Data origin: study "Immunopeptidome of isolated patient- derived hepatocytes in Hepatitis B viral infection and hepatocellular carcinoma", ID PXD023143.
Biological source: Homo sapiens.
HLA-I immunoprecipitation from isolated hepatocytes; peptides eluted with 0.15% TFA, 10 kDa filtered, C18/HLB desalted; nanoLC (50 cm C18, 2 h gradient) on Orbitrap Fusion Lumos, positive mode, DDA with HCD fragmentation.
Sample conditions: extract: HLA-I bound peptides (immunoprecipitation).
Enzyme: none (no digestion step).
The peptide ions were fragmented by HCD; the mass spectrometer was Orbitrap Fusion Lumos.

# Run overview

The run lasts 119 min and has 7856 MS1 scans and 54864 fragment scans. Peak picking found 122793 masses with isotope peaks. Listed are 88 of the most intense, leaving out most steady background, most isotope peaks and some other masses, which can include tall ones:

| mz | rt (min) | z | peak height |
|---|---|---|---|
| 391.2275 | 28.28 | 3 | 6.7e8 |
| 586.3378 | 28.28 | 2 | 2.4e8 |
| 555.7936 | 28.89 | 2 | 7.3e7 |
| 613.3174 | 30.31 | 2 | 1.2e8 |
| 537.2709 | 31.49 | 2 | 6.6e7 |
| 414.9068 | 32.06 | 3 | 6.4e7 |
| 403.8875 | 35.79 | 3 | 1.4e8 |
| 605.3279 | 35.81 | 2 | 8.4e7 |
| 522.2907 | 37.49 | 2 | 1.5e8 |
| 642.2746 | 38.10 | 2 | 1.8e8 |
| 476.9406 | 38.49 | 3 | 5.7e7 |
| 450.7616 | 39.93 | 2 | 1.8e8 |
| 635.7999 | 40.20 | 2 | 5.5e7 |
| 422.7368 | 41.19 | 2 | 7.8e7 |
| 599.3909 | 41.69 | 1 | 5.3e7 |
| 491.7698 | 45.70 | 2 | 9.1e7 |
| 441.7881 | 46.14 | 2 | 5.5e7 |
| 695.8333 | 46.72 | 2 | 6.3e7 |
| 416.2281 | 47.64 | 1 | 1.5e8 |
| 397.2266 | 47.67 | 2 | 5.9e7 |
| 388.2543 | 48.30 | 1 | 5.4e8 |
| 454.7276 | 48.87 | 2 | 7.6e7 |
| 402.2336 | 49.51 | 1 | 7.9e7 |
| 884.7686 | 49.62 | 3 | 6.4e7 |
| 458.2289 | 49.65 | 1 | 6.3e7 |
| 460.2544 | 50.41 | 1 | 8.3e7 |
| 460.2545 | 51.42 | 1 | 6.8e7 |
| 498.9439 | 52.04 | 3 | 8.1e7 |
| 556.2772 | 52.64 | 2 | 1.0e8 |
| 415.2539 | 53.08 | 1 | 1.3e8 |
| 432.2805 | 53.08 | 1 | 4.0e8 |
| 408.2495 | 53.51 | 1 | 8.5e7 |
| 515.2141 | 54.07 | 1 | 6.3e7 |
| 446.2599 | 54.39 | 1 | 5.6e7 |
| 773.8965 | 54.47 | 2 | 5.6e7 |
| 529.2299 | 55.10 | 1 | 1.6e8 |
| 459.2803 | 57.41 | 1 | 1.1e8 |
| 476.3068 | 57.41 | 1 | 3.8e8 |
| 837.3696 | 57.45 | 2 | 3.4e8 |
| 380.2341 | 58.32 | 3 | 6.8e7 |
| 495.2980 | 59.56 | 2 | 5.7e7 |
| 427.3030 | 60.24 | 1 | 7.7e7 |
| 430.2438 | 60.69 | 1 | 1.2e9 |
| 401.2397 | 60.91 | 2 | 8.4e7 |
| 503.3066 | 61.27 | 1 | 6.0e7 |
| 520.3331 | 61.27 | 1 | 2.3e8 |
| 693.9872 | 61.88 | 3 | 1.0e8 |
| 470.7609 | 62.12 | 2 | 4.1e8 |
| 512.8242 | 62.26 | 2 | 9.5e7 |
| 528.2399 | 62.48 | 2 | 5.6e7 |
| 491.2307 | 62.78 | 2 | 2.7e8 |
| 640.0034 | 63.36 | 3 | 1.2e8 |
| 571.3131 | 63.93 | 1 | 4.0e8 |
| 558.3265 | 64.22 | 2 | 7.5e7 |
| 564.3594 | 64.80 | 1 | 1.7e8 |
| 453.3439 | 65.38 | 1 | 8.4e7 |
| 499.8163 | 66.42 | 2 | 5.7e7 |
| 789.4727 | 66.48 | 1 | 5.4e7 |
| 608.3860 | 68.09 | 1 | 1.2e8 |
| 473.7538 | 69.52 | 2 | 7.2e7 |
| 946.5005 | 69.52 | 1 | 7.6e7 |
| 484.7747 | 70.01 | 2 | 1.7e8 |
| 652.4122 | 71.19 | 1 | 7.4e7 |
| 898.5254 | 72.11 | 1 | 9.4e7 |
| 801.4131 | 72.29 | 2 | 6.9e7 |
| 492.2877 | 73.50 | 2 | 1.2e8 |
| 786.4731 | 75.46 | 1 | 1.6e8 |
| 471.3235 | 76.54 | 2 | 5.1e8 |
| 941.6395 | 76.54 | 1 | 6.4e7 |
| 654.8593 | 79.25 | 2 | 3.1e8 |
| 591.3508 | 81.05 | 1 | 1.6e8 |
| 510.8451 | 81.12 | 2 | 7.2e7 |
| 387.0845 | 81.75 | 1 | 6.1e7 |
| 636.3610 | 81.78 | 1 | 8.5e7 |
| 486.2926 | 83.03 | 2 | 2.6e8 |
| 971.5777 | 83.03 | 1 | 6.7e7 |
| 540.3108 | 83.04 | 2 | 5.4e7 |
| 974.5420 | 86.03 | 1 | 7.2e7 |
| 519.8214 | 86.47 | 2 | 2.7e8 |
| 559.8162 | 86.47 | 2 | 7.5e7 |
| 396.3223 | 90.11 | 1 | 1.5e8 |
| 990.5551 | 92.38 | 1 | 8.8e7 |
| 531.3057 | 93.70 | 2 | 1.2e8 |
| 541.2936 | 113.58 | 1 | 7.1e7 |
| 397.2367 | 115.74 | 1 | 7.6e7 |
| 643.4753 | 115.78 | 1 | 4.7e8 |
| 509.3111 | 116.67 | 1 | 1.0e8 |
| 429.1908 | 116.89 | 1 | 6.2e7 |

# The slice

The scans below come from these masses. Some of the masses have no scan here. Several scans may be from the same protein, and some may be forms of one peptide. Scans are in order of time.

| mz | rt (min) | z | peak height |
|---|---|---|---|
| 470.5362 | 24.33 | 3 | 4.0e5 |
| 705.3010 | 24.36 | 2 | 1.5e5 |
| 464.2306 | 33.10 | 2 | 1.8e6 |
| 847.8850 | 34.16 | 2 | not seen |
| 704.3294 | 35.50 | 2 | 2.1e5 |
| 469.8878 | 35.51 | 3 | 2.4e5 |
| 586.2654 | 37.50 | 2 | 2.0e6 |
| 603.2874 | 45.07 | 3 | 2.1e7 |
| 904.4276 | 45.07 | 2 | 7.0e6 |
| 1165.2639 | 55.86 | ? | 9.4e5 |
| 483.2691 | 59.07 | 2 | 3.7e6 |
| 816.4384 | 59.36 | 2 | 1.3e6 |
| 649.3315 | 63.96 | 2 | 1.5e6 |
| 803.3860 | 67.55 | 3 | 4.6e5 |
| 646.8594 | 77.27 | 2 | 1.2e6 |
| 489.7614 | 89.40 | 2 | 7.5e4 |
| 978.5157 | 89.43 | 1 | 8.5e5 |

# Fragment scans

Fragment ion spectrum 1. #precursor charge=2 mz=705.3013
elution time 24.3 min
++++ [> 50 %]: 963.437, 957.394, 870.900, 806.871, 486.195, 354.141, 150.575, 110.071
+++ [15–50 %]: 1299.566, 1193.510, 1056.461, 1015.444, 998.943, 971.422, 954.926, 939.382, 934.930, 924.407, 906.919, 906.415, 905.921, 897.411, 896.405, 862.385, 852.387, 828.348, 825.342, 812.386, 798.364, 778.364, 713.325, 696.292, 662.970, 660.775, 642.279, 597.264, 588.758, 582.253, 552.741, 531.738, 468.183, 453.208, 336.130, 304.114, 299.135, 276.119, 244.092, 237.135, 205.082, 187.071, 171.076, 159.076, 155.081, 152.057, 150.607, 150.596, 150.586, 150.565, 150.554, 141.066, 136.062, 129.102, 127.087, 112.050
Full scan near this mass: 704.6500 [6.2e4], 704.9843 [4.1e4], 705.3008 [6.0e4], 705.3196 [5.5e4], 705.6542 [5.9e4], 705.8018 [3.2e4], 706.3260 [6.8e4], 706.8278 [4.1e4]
Ions assigned: 205.082 y2 | 486.195 y5 | 642.279 y7 | 713.325 y8 | 828.348 y9 | 957.394 y10 | 1056.461 y11 | 1193.510 y12 | 597.264 y12++ | 354.141 b3 | 453.208 b4 | 582.253 b5 | 825.342 b8 | 924.407 b9 | 660.775 b13++ | 187.071 y2-H2O | 244.092 y3-H2O | 468.183 y5-H2O | 939.382 y10-H2O | 336.130 b3-H2O | 696.292 parent-H2O++ | 110.071 immonium H
Rank 1: SEHVEDAGVHSGDA
How sure: near certain
Competing matches: none
Source protein: Carbamoyl-phosphate synthase [ammonia], mitochondrial (CPS1, P31327)

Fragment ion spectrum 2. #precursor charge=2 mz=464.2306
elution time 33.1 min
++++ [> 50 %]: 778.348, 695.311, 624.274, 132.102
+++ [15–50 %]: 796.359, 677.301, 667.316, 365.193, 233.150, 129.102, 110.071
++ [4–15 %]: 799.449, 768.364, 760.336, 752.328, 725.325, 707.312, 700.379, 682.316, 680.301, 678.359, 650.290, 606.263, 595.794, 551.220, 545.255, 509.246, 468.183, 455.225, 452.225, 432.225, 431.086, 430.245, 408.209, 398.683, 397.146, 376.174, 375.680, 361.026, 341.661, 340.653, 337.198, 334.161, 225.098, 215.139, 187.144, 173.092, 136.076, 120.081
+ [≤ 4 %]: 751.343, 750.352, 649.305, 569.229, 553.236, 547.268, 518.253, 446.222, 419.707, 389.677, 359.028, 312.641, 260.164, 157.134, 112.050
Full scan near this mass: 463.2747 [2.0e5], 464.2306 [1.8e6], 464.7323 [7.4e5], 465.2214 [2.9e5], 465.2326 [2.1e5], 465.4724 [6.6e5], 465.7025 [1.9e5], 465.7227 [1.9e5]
Ions assigned: 132.102 y1 | 233.150 y2 | 365.193 b4 | 452.225 b5 | 509.246 b6 | 624.274 b7 | 312.641 b7++ | 695.311 b8 | 796.359 b9 | 398.683 b9++ | 215.139 y2-H2O | 545.255 y6-H2O | 682.316 y7-H2O | 341.661 y7-H2O++ | 419.707 y9-H2O++ | 606.263 b7-H2O | 677.301 b8-H2O | 778.348 b9-H2O | 389.677 b9-H2O++ | 337.198 a4 | 667.316 a8 | 768.364 a9 | 455.225 parent-H2O++ | 173.092 int(AT) | 225.098 int(HS) | 397.146 int(HSGD) | 110.071 immonium H
Rank 1: AGVHSGDATL
How sure: very likely
Competing matches: none
Source protein: Carbamoyl-phosphate synthase [ammonia], mitochondrial (CPS1, P31327) (or a close relative)

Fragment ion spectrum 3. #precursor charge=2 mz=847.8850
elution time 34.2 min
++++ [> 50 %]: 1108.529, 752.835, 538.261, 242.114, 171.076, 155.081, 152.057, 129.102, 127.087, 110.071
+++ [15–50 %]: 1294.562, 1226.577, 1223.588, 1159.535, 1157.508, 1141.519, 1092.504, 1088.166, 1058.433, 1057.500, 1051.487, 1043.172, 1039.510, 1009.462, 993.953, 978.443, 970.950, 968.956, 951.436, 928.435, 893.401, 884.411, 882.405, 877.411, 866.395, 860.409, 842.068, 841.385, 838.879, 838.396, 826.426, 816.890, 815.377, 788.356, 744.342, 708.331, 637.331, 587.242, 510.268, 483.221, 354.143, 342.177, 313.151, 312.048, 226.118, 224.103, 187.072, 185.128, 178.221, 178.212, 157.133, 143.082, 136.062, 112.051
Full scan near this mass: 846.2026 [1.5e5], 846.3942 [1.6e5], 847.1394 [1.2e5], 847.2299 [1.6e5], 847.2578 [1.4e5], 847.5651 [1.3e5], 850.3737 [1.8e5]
Ions assigned: 587.242 y6 | 1058.433 y11 | 1157.508 y12 | 1294.562 y13 | 185.128 b2 | 538.261 b5 | 637.331 b6 | 1009.462 b10 | 1108.529 b11 | 752.835 b15++ | 788.356 b16++ | 157.133 a2 | 510.268 a5 | 838.879 parent-H2O++ | 354.143 int(SEH) | 110.071 immonium H
Rank 1: AISEHVEDAGVHSGDAT
How sure: near certain
Competing matches: none
Source protein: Carbamoyl-phosphate synthase [ammonia], mitochondrial (CPS1, P31327)

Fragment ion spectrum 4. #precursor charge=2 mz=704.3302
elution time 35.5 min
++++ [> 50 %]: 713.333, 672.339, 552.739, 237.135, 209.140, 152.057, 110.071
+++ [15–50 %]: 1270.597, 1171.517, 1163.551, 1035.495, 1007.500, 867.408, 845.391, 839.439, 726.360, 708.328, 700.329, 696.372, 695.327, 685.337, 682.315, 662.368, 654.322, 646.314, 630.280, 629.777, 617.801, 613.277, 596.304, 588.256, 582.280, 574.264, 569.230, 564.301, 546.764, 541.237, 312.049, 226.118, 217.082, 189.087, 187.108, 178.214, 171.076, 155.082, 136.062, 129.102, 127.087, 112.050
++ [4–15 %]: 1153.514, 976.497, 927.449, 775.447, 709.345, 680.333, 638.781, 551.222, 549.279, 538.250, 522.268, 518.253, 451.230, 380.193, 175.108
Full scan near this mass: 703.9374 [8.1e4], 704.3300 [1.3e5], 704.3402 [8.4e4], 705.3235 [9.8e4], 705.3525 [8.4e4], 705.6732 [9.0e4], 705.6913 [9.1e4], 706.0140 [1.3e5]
Against scan 2, this peptide measures about 480.20 Da heavier. Shifted by that mass, divided by the ion's charge: that scan's b4 to 845.391 (b8 here), b7++ to 552.739 (b11++ here), b9++ to 638.781 (b13++ here).
Ions assigned: 700.329 y7 | 927.449 y10 | 1171.517 y12 | 1270.597 y13 | 237.135 b2 | 708.328 b7 | 845.391 b8 | 552.739 b11++ | 588.256 b12++ | 638.781 b13++ | 682.315 y7-H2O | 1153.514 y12-H2O | 629.777 b13-H2O++ | 209.140 a2 | 680.333 a7 | 695.327 parent-H2O++ | 110.071 immonium H | 630.280 b13-H2O++ iso1
Rank 1: HVEDAGVHSGDATL
How sure: near certain
Competing matches: none
Source protein: Carbamoyl-phosphate synthase [ammonia], mitochondrial (CPS1, P31327)

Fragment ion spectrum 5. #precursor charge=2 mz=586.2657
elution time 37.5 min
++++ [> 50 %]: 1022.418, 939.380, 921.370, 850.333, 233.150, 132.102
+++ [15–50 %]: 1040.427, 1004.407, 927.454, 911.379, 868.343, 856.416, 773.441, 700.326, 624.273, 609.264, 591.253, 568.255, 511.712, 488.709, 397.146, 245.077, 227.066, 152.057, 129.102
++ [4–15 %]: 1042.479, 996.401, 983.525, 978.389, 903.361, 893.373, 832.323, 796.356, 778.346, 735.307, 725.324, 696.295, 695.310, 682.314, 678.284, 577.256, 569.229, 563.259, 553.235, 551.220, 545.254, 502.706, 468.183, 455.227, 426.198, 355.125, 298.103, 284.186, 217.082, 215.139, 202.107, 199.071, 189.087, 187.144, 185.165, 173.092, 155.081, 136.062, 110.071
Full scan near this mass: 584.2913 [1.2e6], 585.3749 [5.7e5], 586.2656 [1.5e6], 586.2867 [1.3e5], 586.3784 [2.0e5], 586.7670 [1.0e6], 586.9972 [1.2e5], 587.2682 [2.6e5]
Against scan 4, the neutral mass is about 236.13 Da lighter. The peaks in common include scan 4's y7 and y10. Moved by the same mass: scan 4's b8 to 609.264 (b6 here).
Ions assigned: 132.102 y1 | 233.150 y2 | 700.326 y7 | 856.416 y9 | 927.454 y10 | 1042.479 y11 | 245.077 b2 | 609.264 b6 | 696.295 b7 | 868.343 b9 | 939.380 b10 | 1040.427 b11 | 215.139 y2-H2O | 545.254 y6-H2O | 682.314 y7-H2O | 455.227 y10-H2O++ | 227.066 b2-H2O | 298.103 b3-H2O | 355.125 b4-H2O | 591.253 b6-H2O | 678.284 b7-H2O | 735.307 b8-H2O | 850.333 b9-H2O | 921.370 b10-H2O | 1022.418 b11-H2O | 511.712 b11-H2O++ | 217.082 a2 | 577.256 parent-H2O++ | 155.081 int(AT-H2O) | 173.092 int(AT) | 397.146 int(HSGD) | 110.071 immonium H
Rank 1: EDAGVHSGDATL
How sure: near certain
Competing matches: none
Source protein: Carbamoyl-phosphate synthase [ammonia], mitochondrial (CPS1, P31327)

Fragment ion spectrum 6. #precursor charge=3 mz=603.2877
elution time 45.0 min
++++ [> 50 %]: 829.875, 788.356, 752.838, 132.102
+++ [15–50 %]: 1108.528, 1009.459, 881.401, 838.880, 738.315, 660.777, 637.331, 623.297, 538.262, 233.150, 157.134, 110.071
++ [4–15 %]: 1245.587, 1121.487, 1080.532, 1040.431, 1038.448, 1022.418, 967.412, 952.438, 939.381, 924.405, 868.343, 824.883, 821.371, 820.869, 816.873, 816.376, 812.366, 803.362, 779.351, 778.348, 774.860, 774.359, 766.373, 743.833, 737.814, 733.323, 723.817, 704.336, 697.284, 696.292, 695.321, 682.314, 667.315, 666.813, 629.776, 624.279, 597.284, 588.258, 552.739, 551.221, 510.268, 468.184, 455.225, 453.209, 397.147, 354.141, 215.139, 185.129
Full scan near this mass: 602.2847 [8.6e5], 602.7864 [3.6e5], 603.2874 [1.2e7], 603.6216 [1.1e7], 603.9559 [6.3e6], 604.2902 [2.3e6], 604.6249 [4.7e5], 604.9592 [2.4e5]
Compared with scan 3, this peptide measures about 113.09 Da heavier. The peaks in common include that scan's b2, b5, b6, b10, b11, b15++ and b16++.
Ions assigned: 132.102 y1 | 233.150 y2 | 704.336 y14++ | 812.366 y16++ | 185.129 b2 | 538.262 b5 | 637.331 b6 | 766.373 b7 | 881.401 b8 | 952.438 b9 | 1009.459 b10 | 1108.528 b11 | 1245.587 b12 | 623.297 b12++ | 666.813 b13++ | 695.321 b14++ | 752.838 b15++ | 788.356 b16++ | 838.880 b17++ | 215.139 y2-H2O | 682.314 y7-H2O | 455.225 y10-H2O++ | 803.362 y16-H2O++ | 743.833 b15-H2O++ | 779.351 b16-H2O++ | 829.875 b17-H2O++ | 157.134 a2 | 510.268 a5 | 1080.532 a11 | 597.284 parent-H2O+++ | 354.141 int(SEH) | 397.147 int(HSGD) | 453.209 int(SEHV) | 110.071 immonium H | 667.315 b13++ iso1
Rank 1: AISEHVEDAGVHSGDATL
How sure: near certain
Competing matches: none
Source protein: Carbamoyl-phosphate synthase [ammonia], mitochondrial (CPS1, P31327)

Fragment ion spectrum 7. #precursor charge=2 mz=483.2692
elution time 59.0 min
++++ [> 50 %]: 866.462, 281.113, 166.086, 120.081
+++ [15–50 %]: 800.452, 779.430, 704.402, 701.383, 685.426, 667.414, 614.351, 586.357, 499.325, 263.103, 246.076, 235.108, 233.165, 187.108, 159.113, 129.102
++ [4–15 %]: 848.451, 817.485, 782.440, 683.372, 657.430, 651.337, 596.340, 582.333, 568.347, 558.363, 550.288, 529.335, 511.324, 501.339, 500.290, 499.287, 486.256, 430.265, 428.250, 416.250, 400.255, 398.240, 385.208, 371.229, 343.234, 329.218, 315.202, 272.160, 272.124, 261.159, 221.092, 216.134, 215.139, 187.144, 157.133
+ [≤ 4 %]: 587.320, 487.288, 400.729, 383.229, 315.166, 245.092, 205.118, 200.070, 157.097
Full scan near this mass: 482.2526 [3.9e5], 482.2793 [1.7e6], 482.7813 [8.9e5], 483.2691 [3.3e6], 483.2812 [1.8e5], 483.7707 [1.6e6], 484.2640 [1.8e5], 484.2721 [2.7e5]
Ions assigned: 166.086 y1 | 281.113 y2 | 550.288 y5 | 651.337 y6 | 779.430 y7 | 866.462 y8 | 187.108 b2 | 315.202 b3 | 416.250 b4 | 529.335 b5 | 586.357 b6 | 685.426 b7 | 800.452 b8 | 400.729 b8++ | 263.103 y2-H2O | 848.451 y8-H2O | 398.240 b4-H2O | 511.324 b5-H2O | 568.347 b6-H2O | 667.414 b7-H2O | 782.440 b8-H2O | 159.113 a2 | 501.339 a5 | 558.363 a6 | 657.430 a7 | 129.102 int(GV-CO) | 157.097 int(GV) | 187.144 int(TL-CO) | 215.139 int(TL) | 216.134 int(SK) | 272.124 int(GVD) | 272.160 int(TLG) | 343.234 int(KTL) | 371.229 int(TLGV) | 385.208 int(LGVD) | 400.255 int(KTLG) | 430.265 int(SKTL) | 120.081 immonium F
Rank 1: VSKTLGVDF
How sure: near certain
Competing matches: none
Source protein: Carbamoyl-phosphate synthase [ammonia], mitochondrial (CPS1, P31327)

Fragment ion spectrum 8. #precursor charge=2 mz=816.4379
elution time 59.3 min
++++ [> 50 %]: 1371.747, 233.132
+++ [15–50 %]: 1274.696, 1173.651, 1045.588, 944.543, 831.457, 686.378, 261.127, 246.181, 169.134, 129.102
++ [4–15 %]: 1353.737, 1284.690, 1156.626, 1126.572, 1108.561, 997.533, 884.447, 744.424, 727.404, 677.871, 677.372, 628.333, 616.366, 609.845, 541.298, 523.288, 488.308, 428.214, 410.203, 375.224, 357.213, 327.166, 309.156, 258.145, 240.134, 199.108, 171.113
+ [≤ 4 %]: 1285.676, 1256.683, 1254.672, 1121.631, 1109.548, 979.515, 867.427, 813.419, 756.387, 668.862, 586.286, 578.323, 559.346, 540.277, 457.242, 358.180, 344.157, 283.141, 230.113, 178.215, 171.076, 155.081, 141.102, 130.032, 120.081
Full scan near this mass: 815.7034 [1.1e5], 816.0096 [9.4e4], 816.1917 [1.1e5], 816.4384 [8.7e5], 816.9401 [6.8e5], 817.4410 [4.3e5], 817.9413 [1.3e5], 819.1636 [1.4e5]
Ions assigned: 246.181 y2 | 375.224 y3 | 488.308 y4 | 559.346 y5 | 616.366 y6 | 744.424 y7 | 831.457 y8 | 944.543 y9 | 1045.588 y10 | 1173.651 y11 | 1274.696 y12 | 1371.747 y13 | 686.378 y13++ | 261.127 b2 | 358.180 b3 | 357.213 y3-H2O | 727.404 y7-NH3 | 1156.626 y11-NH3 | 578.323 y11-H2O++ | 1256.683 y12-H2O | 1353.737 y13-H2O | 677.372 y13-H2O++ | 677.871 y13-NH3++ | 523.288 b5-CH4SO | 233.132 a2 | 171.113 int(PT-CO) | 199.108 int(PT) | 230.113 int(TQ) | 240.134 int(EK-H2O) | 258.145 int(EK) | 309.156 int(PTQ-H2O) | 327.166 int(PTQ) | 344.157 int(SQGA) | 428.214 int(PTQT) | 541.298 int(PTQTI) | 628.333 int(PTQTIS)
Rank 1: M[Oxidation]LPTQTISQGAIEKV
How sure: near certain
Competing matches: none
Source protein: Carbamoyl-phosphate synthase [ammonia], mitochondrial (CPS1, P31327)

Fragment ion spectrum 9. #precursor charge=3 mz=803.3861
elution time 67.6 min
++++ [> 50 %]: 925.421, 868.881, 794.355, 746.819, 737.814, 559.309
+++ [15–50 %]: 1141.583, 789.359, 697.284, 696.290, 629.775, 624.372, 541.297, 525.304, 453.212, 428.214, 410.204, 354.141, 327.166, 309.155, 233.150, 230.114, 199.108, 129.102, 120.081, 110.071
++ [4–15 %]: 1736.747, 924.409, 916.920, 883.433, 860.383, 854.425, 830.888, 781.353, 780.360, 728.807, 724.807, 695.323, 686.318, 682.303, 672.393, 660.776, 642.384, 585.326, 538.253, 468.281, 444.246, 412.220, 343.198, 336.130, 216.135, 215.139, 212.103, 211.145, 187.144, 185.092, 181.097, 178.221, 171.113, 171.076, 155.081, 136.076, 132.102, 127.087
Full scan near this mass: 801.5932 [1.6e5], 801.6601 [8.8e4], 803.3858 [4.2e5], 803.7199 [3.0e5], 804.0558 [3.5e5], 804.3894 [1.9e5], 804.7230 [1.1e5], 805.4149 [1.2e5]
Relative to scan 1, this peptide measures about 998.55 Da heavier. Recurring here: that scan's b3, b4, b9 and b13++.
Ions assigned: 132.102 y1 | 233.150 y2 | 559.309 y5 | 672.393 y6 | 354.141 b3 | 453.212 b4 | 697.284 b6 | 924.409 b9 | 660.776 b13++ | 696.290 b14++ | 746.819 b15++ | 1736.747 b17 | 868.881 b17++ | 925.421 b18++ | 215.139 y2-H2O | 343.198 y3-H2O | 444.246 y4-H2O | 541.297 y5-H2O | 336.130 b3-H2O | 737.814 b15-H2O++ | 794.355 b16-H2O++ | 171.113 int(PT-CO) | 181.097 int(PT-H2O) | 199.108 int(PT) | 211.145 int(LP) | 212.103 int(TQ-H2O) | 230.114 int(TQ) | 309.155 int(PTQ-H2O) | 327.166 int(PTQ) | 428.214 int(PTQT) | 110.071 immonium H
Rank 1: SEHVEDAGVHSGDATLMLPTQTI
How sure: near certain
Competing matches: none
Source protein: Carbamoyl-phosphate synthase [ammonia], mitochondrial (CPS1, P31327)

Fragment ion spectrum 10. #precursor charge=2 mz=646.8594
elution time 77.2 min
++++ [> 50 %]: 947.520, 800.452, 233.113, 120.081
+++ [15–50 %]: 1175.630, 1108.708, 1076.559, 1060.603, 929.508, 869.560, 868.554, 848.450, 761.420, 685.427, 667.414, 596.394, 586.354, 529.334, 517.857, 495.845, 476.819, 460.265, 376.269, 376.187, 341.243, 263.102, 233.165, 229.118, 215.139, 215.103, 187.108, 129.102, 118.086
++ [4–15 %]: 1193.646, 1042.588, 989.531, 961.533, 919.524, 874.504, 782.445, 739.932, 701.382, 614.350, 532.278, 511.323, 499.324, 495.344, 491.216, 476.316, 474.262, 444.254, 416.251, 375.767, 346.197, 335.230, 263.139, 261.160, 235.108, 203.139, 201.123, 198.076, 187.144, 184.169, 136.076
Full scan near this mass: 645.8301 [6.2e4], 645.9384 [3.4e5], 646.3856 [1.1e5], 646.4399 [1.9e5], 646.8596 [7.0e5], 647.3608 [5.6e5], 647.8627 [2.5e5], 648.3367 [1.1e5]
Against scan 7, the neutral mass is about 327.18 Da heavier. Recurring here: scan 7's b2, b4, b5, b6, b7 and b8. Shifted by that mass: scan 7's y8 to 1193.646 (y11 here).
Ions assigned: 118.086 y1 | 233.113 y2 | 346.197 y3 | 1193.646 y11 | 187.108 b2 | 416.251 b4 | 529.334 b5 | 586.354 b6 | 685.427 b7 | 800.452 b8 | 947.520 b9 | 474.262 b9++ | 1060.603 b10 | 1175.630 b11 | 215.103 y2-H2O | 511.323 b5-H2O | 667.414 b7-H2O | 782.445 b8-H2O | 929.508 b9-H2O | 1042.588 b10-H2O | 919.524 a9 | 187.144 int(TL-CO) | 201.123 int(ID-CO) | 215.139 int(TL) | 229.118 int(ID) | 233.165 int(FI-CO) | 235.108 int(DF-CO) | 261.160 int(FI) | 263.102 int(DF) | 376.187 int(DFI) | 491.216 int(DFID) | 120.081 immonium F
Rank 1: VSKTLGVDFIDV
How sure: near certain
Competing matches: none
Source protein: Carbamoyl-phosphate synthase [ammonia], mitochondrial (CPS1, P31327)

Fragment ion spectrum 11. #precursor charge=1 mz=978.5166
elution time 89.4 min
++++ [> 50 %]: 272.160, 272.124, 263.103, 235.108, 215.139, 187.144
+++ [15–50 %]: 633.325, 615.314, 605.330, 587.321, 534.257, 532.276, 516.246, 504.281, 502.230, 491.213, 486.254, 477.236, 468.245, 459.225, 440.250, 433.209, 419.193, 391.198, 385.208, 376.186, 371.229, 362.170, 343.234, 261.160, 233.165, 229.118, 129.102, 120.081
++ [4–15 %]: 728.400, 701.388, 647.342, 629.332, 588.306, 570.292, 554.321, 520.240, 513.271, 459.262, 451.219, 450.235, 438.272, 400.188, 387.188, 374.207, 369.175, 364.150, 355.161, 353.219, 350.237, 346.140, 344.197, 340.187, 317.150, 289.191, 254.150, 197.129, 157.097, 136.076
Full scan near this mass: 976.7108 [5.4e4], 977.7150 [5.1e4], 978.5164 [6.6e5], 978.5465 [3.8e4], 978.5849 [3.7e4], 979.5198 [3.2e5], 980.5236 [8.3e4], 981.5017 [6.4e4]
Compared with scan 10, this peptide measures about 314.19 Da lighter. Shifted by that mass: scan 10's b5 to 215.139 (b2 here), b6 to 272.160 (b3 here), b7 to 371.229 (b4 here), b8 to 486.254 (b5 here), b9 to 633.325 (b6 here).
Ions assigned: 215.139 b2 | 272.160 b3 | 371.229 b4 | 486.254 b5 | 633.325 b6 | 353.219 b4-H2O | 468.245 b5-H2O | 615.314 b6-H2O | 728.400 b7-H2O | 187.144 a2 | 343.234 a4 | 605.330 a6 | 272.124 int(GVD) | 362.170 int(VDF) | 376.186 int(DFI) | 385.208 int(LGVD) | 419.193 int(GVDF) | 491.213 int(DFID) | 120.081 immonium F
Rank 1: TLGVDFIDV
How sure: near certain
Competing matches: none
Source protein: Carbamoyl-phosphate synthase [ammonia], mitochondrial (CPS1, P31327)

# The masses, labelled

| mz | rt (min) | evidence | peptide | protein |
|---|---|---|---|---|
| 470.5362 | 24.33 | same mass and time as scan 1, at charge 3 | SEHVEDAGVHSGDA | CPS1 |
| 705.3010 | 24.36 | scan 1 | SEHVEDAGVHSGDA | CPS1 |
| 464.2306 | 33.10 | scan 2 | AGVHSGDATL | CPS1 (or a close relative) |
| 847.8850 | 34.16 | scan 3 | AISEHVEDAGVHSGDAT | CPS1 |
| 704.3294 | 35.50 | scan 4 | HVEDAGVHSGDATL | CPS1 |
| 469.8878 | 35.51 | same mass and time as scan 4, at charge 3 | HVEDAGVHSGDATL | CPS1 |
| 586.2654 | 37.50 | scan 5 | EDAGVHSGDATL | CPS1 |
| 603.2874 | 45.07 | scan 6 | AISEHVEDAGVHSGDATL | CPS1 |
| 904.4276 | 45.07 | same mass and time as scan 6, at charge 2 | AISEHVEDAGVHSGDATL | CPS1 |
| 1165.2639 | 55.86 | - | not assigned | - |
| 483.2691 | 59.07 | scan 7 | VSKTLGVDF | CPS1 |
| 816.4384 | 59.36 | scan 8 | M[Oxidation]LPTQTISQGAIEKV | CPS1 |
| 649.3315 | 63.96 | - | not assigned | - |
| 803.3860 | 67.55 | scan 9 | SEHVEDAGVHSGDATLMLPTQTI | CPS1 |
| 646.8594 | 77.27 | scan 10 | VSKTLGVDFIDV | CPS1 |
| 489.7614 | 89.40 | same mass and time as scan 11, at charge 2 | TLGVDFIDV | CPS1 |
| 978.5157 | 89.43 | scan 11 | TLGVDFIDV | CPS1 |

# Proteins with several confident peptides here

- Scans 1, 2, 3, 4, 5, 6, 7, 8, 9, 10 and 11: 11 peptides of Carbamoyl-phosphate synthase [ammonia], mitochondrial (CPS1, P31327). These scans cover residues 1191-1223 and 1267-1278 of its 1500 residues. 1 of the peptides could also come from a close relative.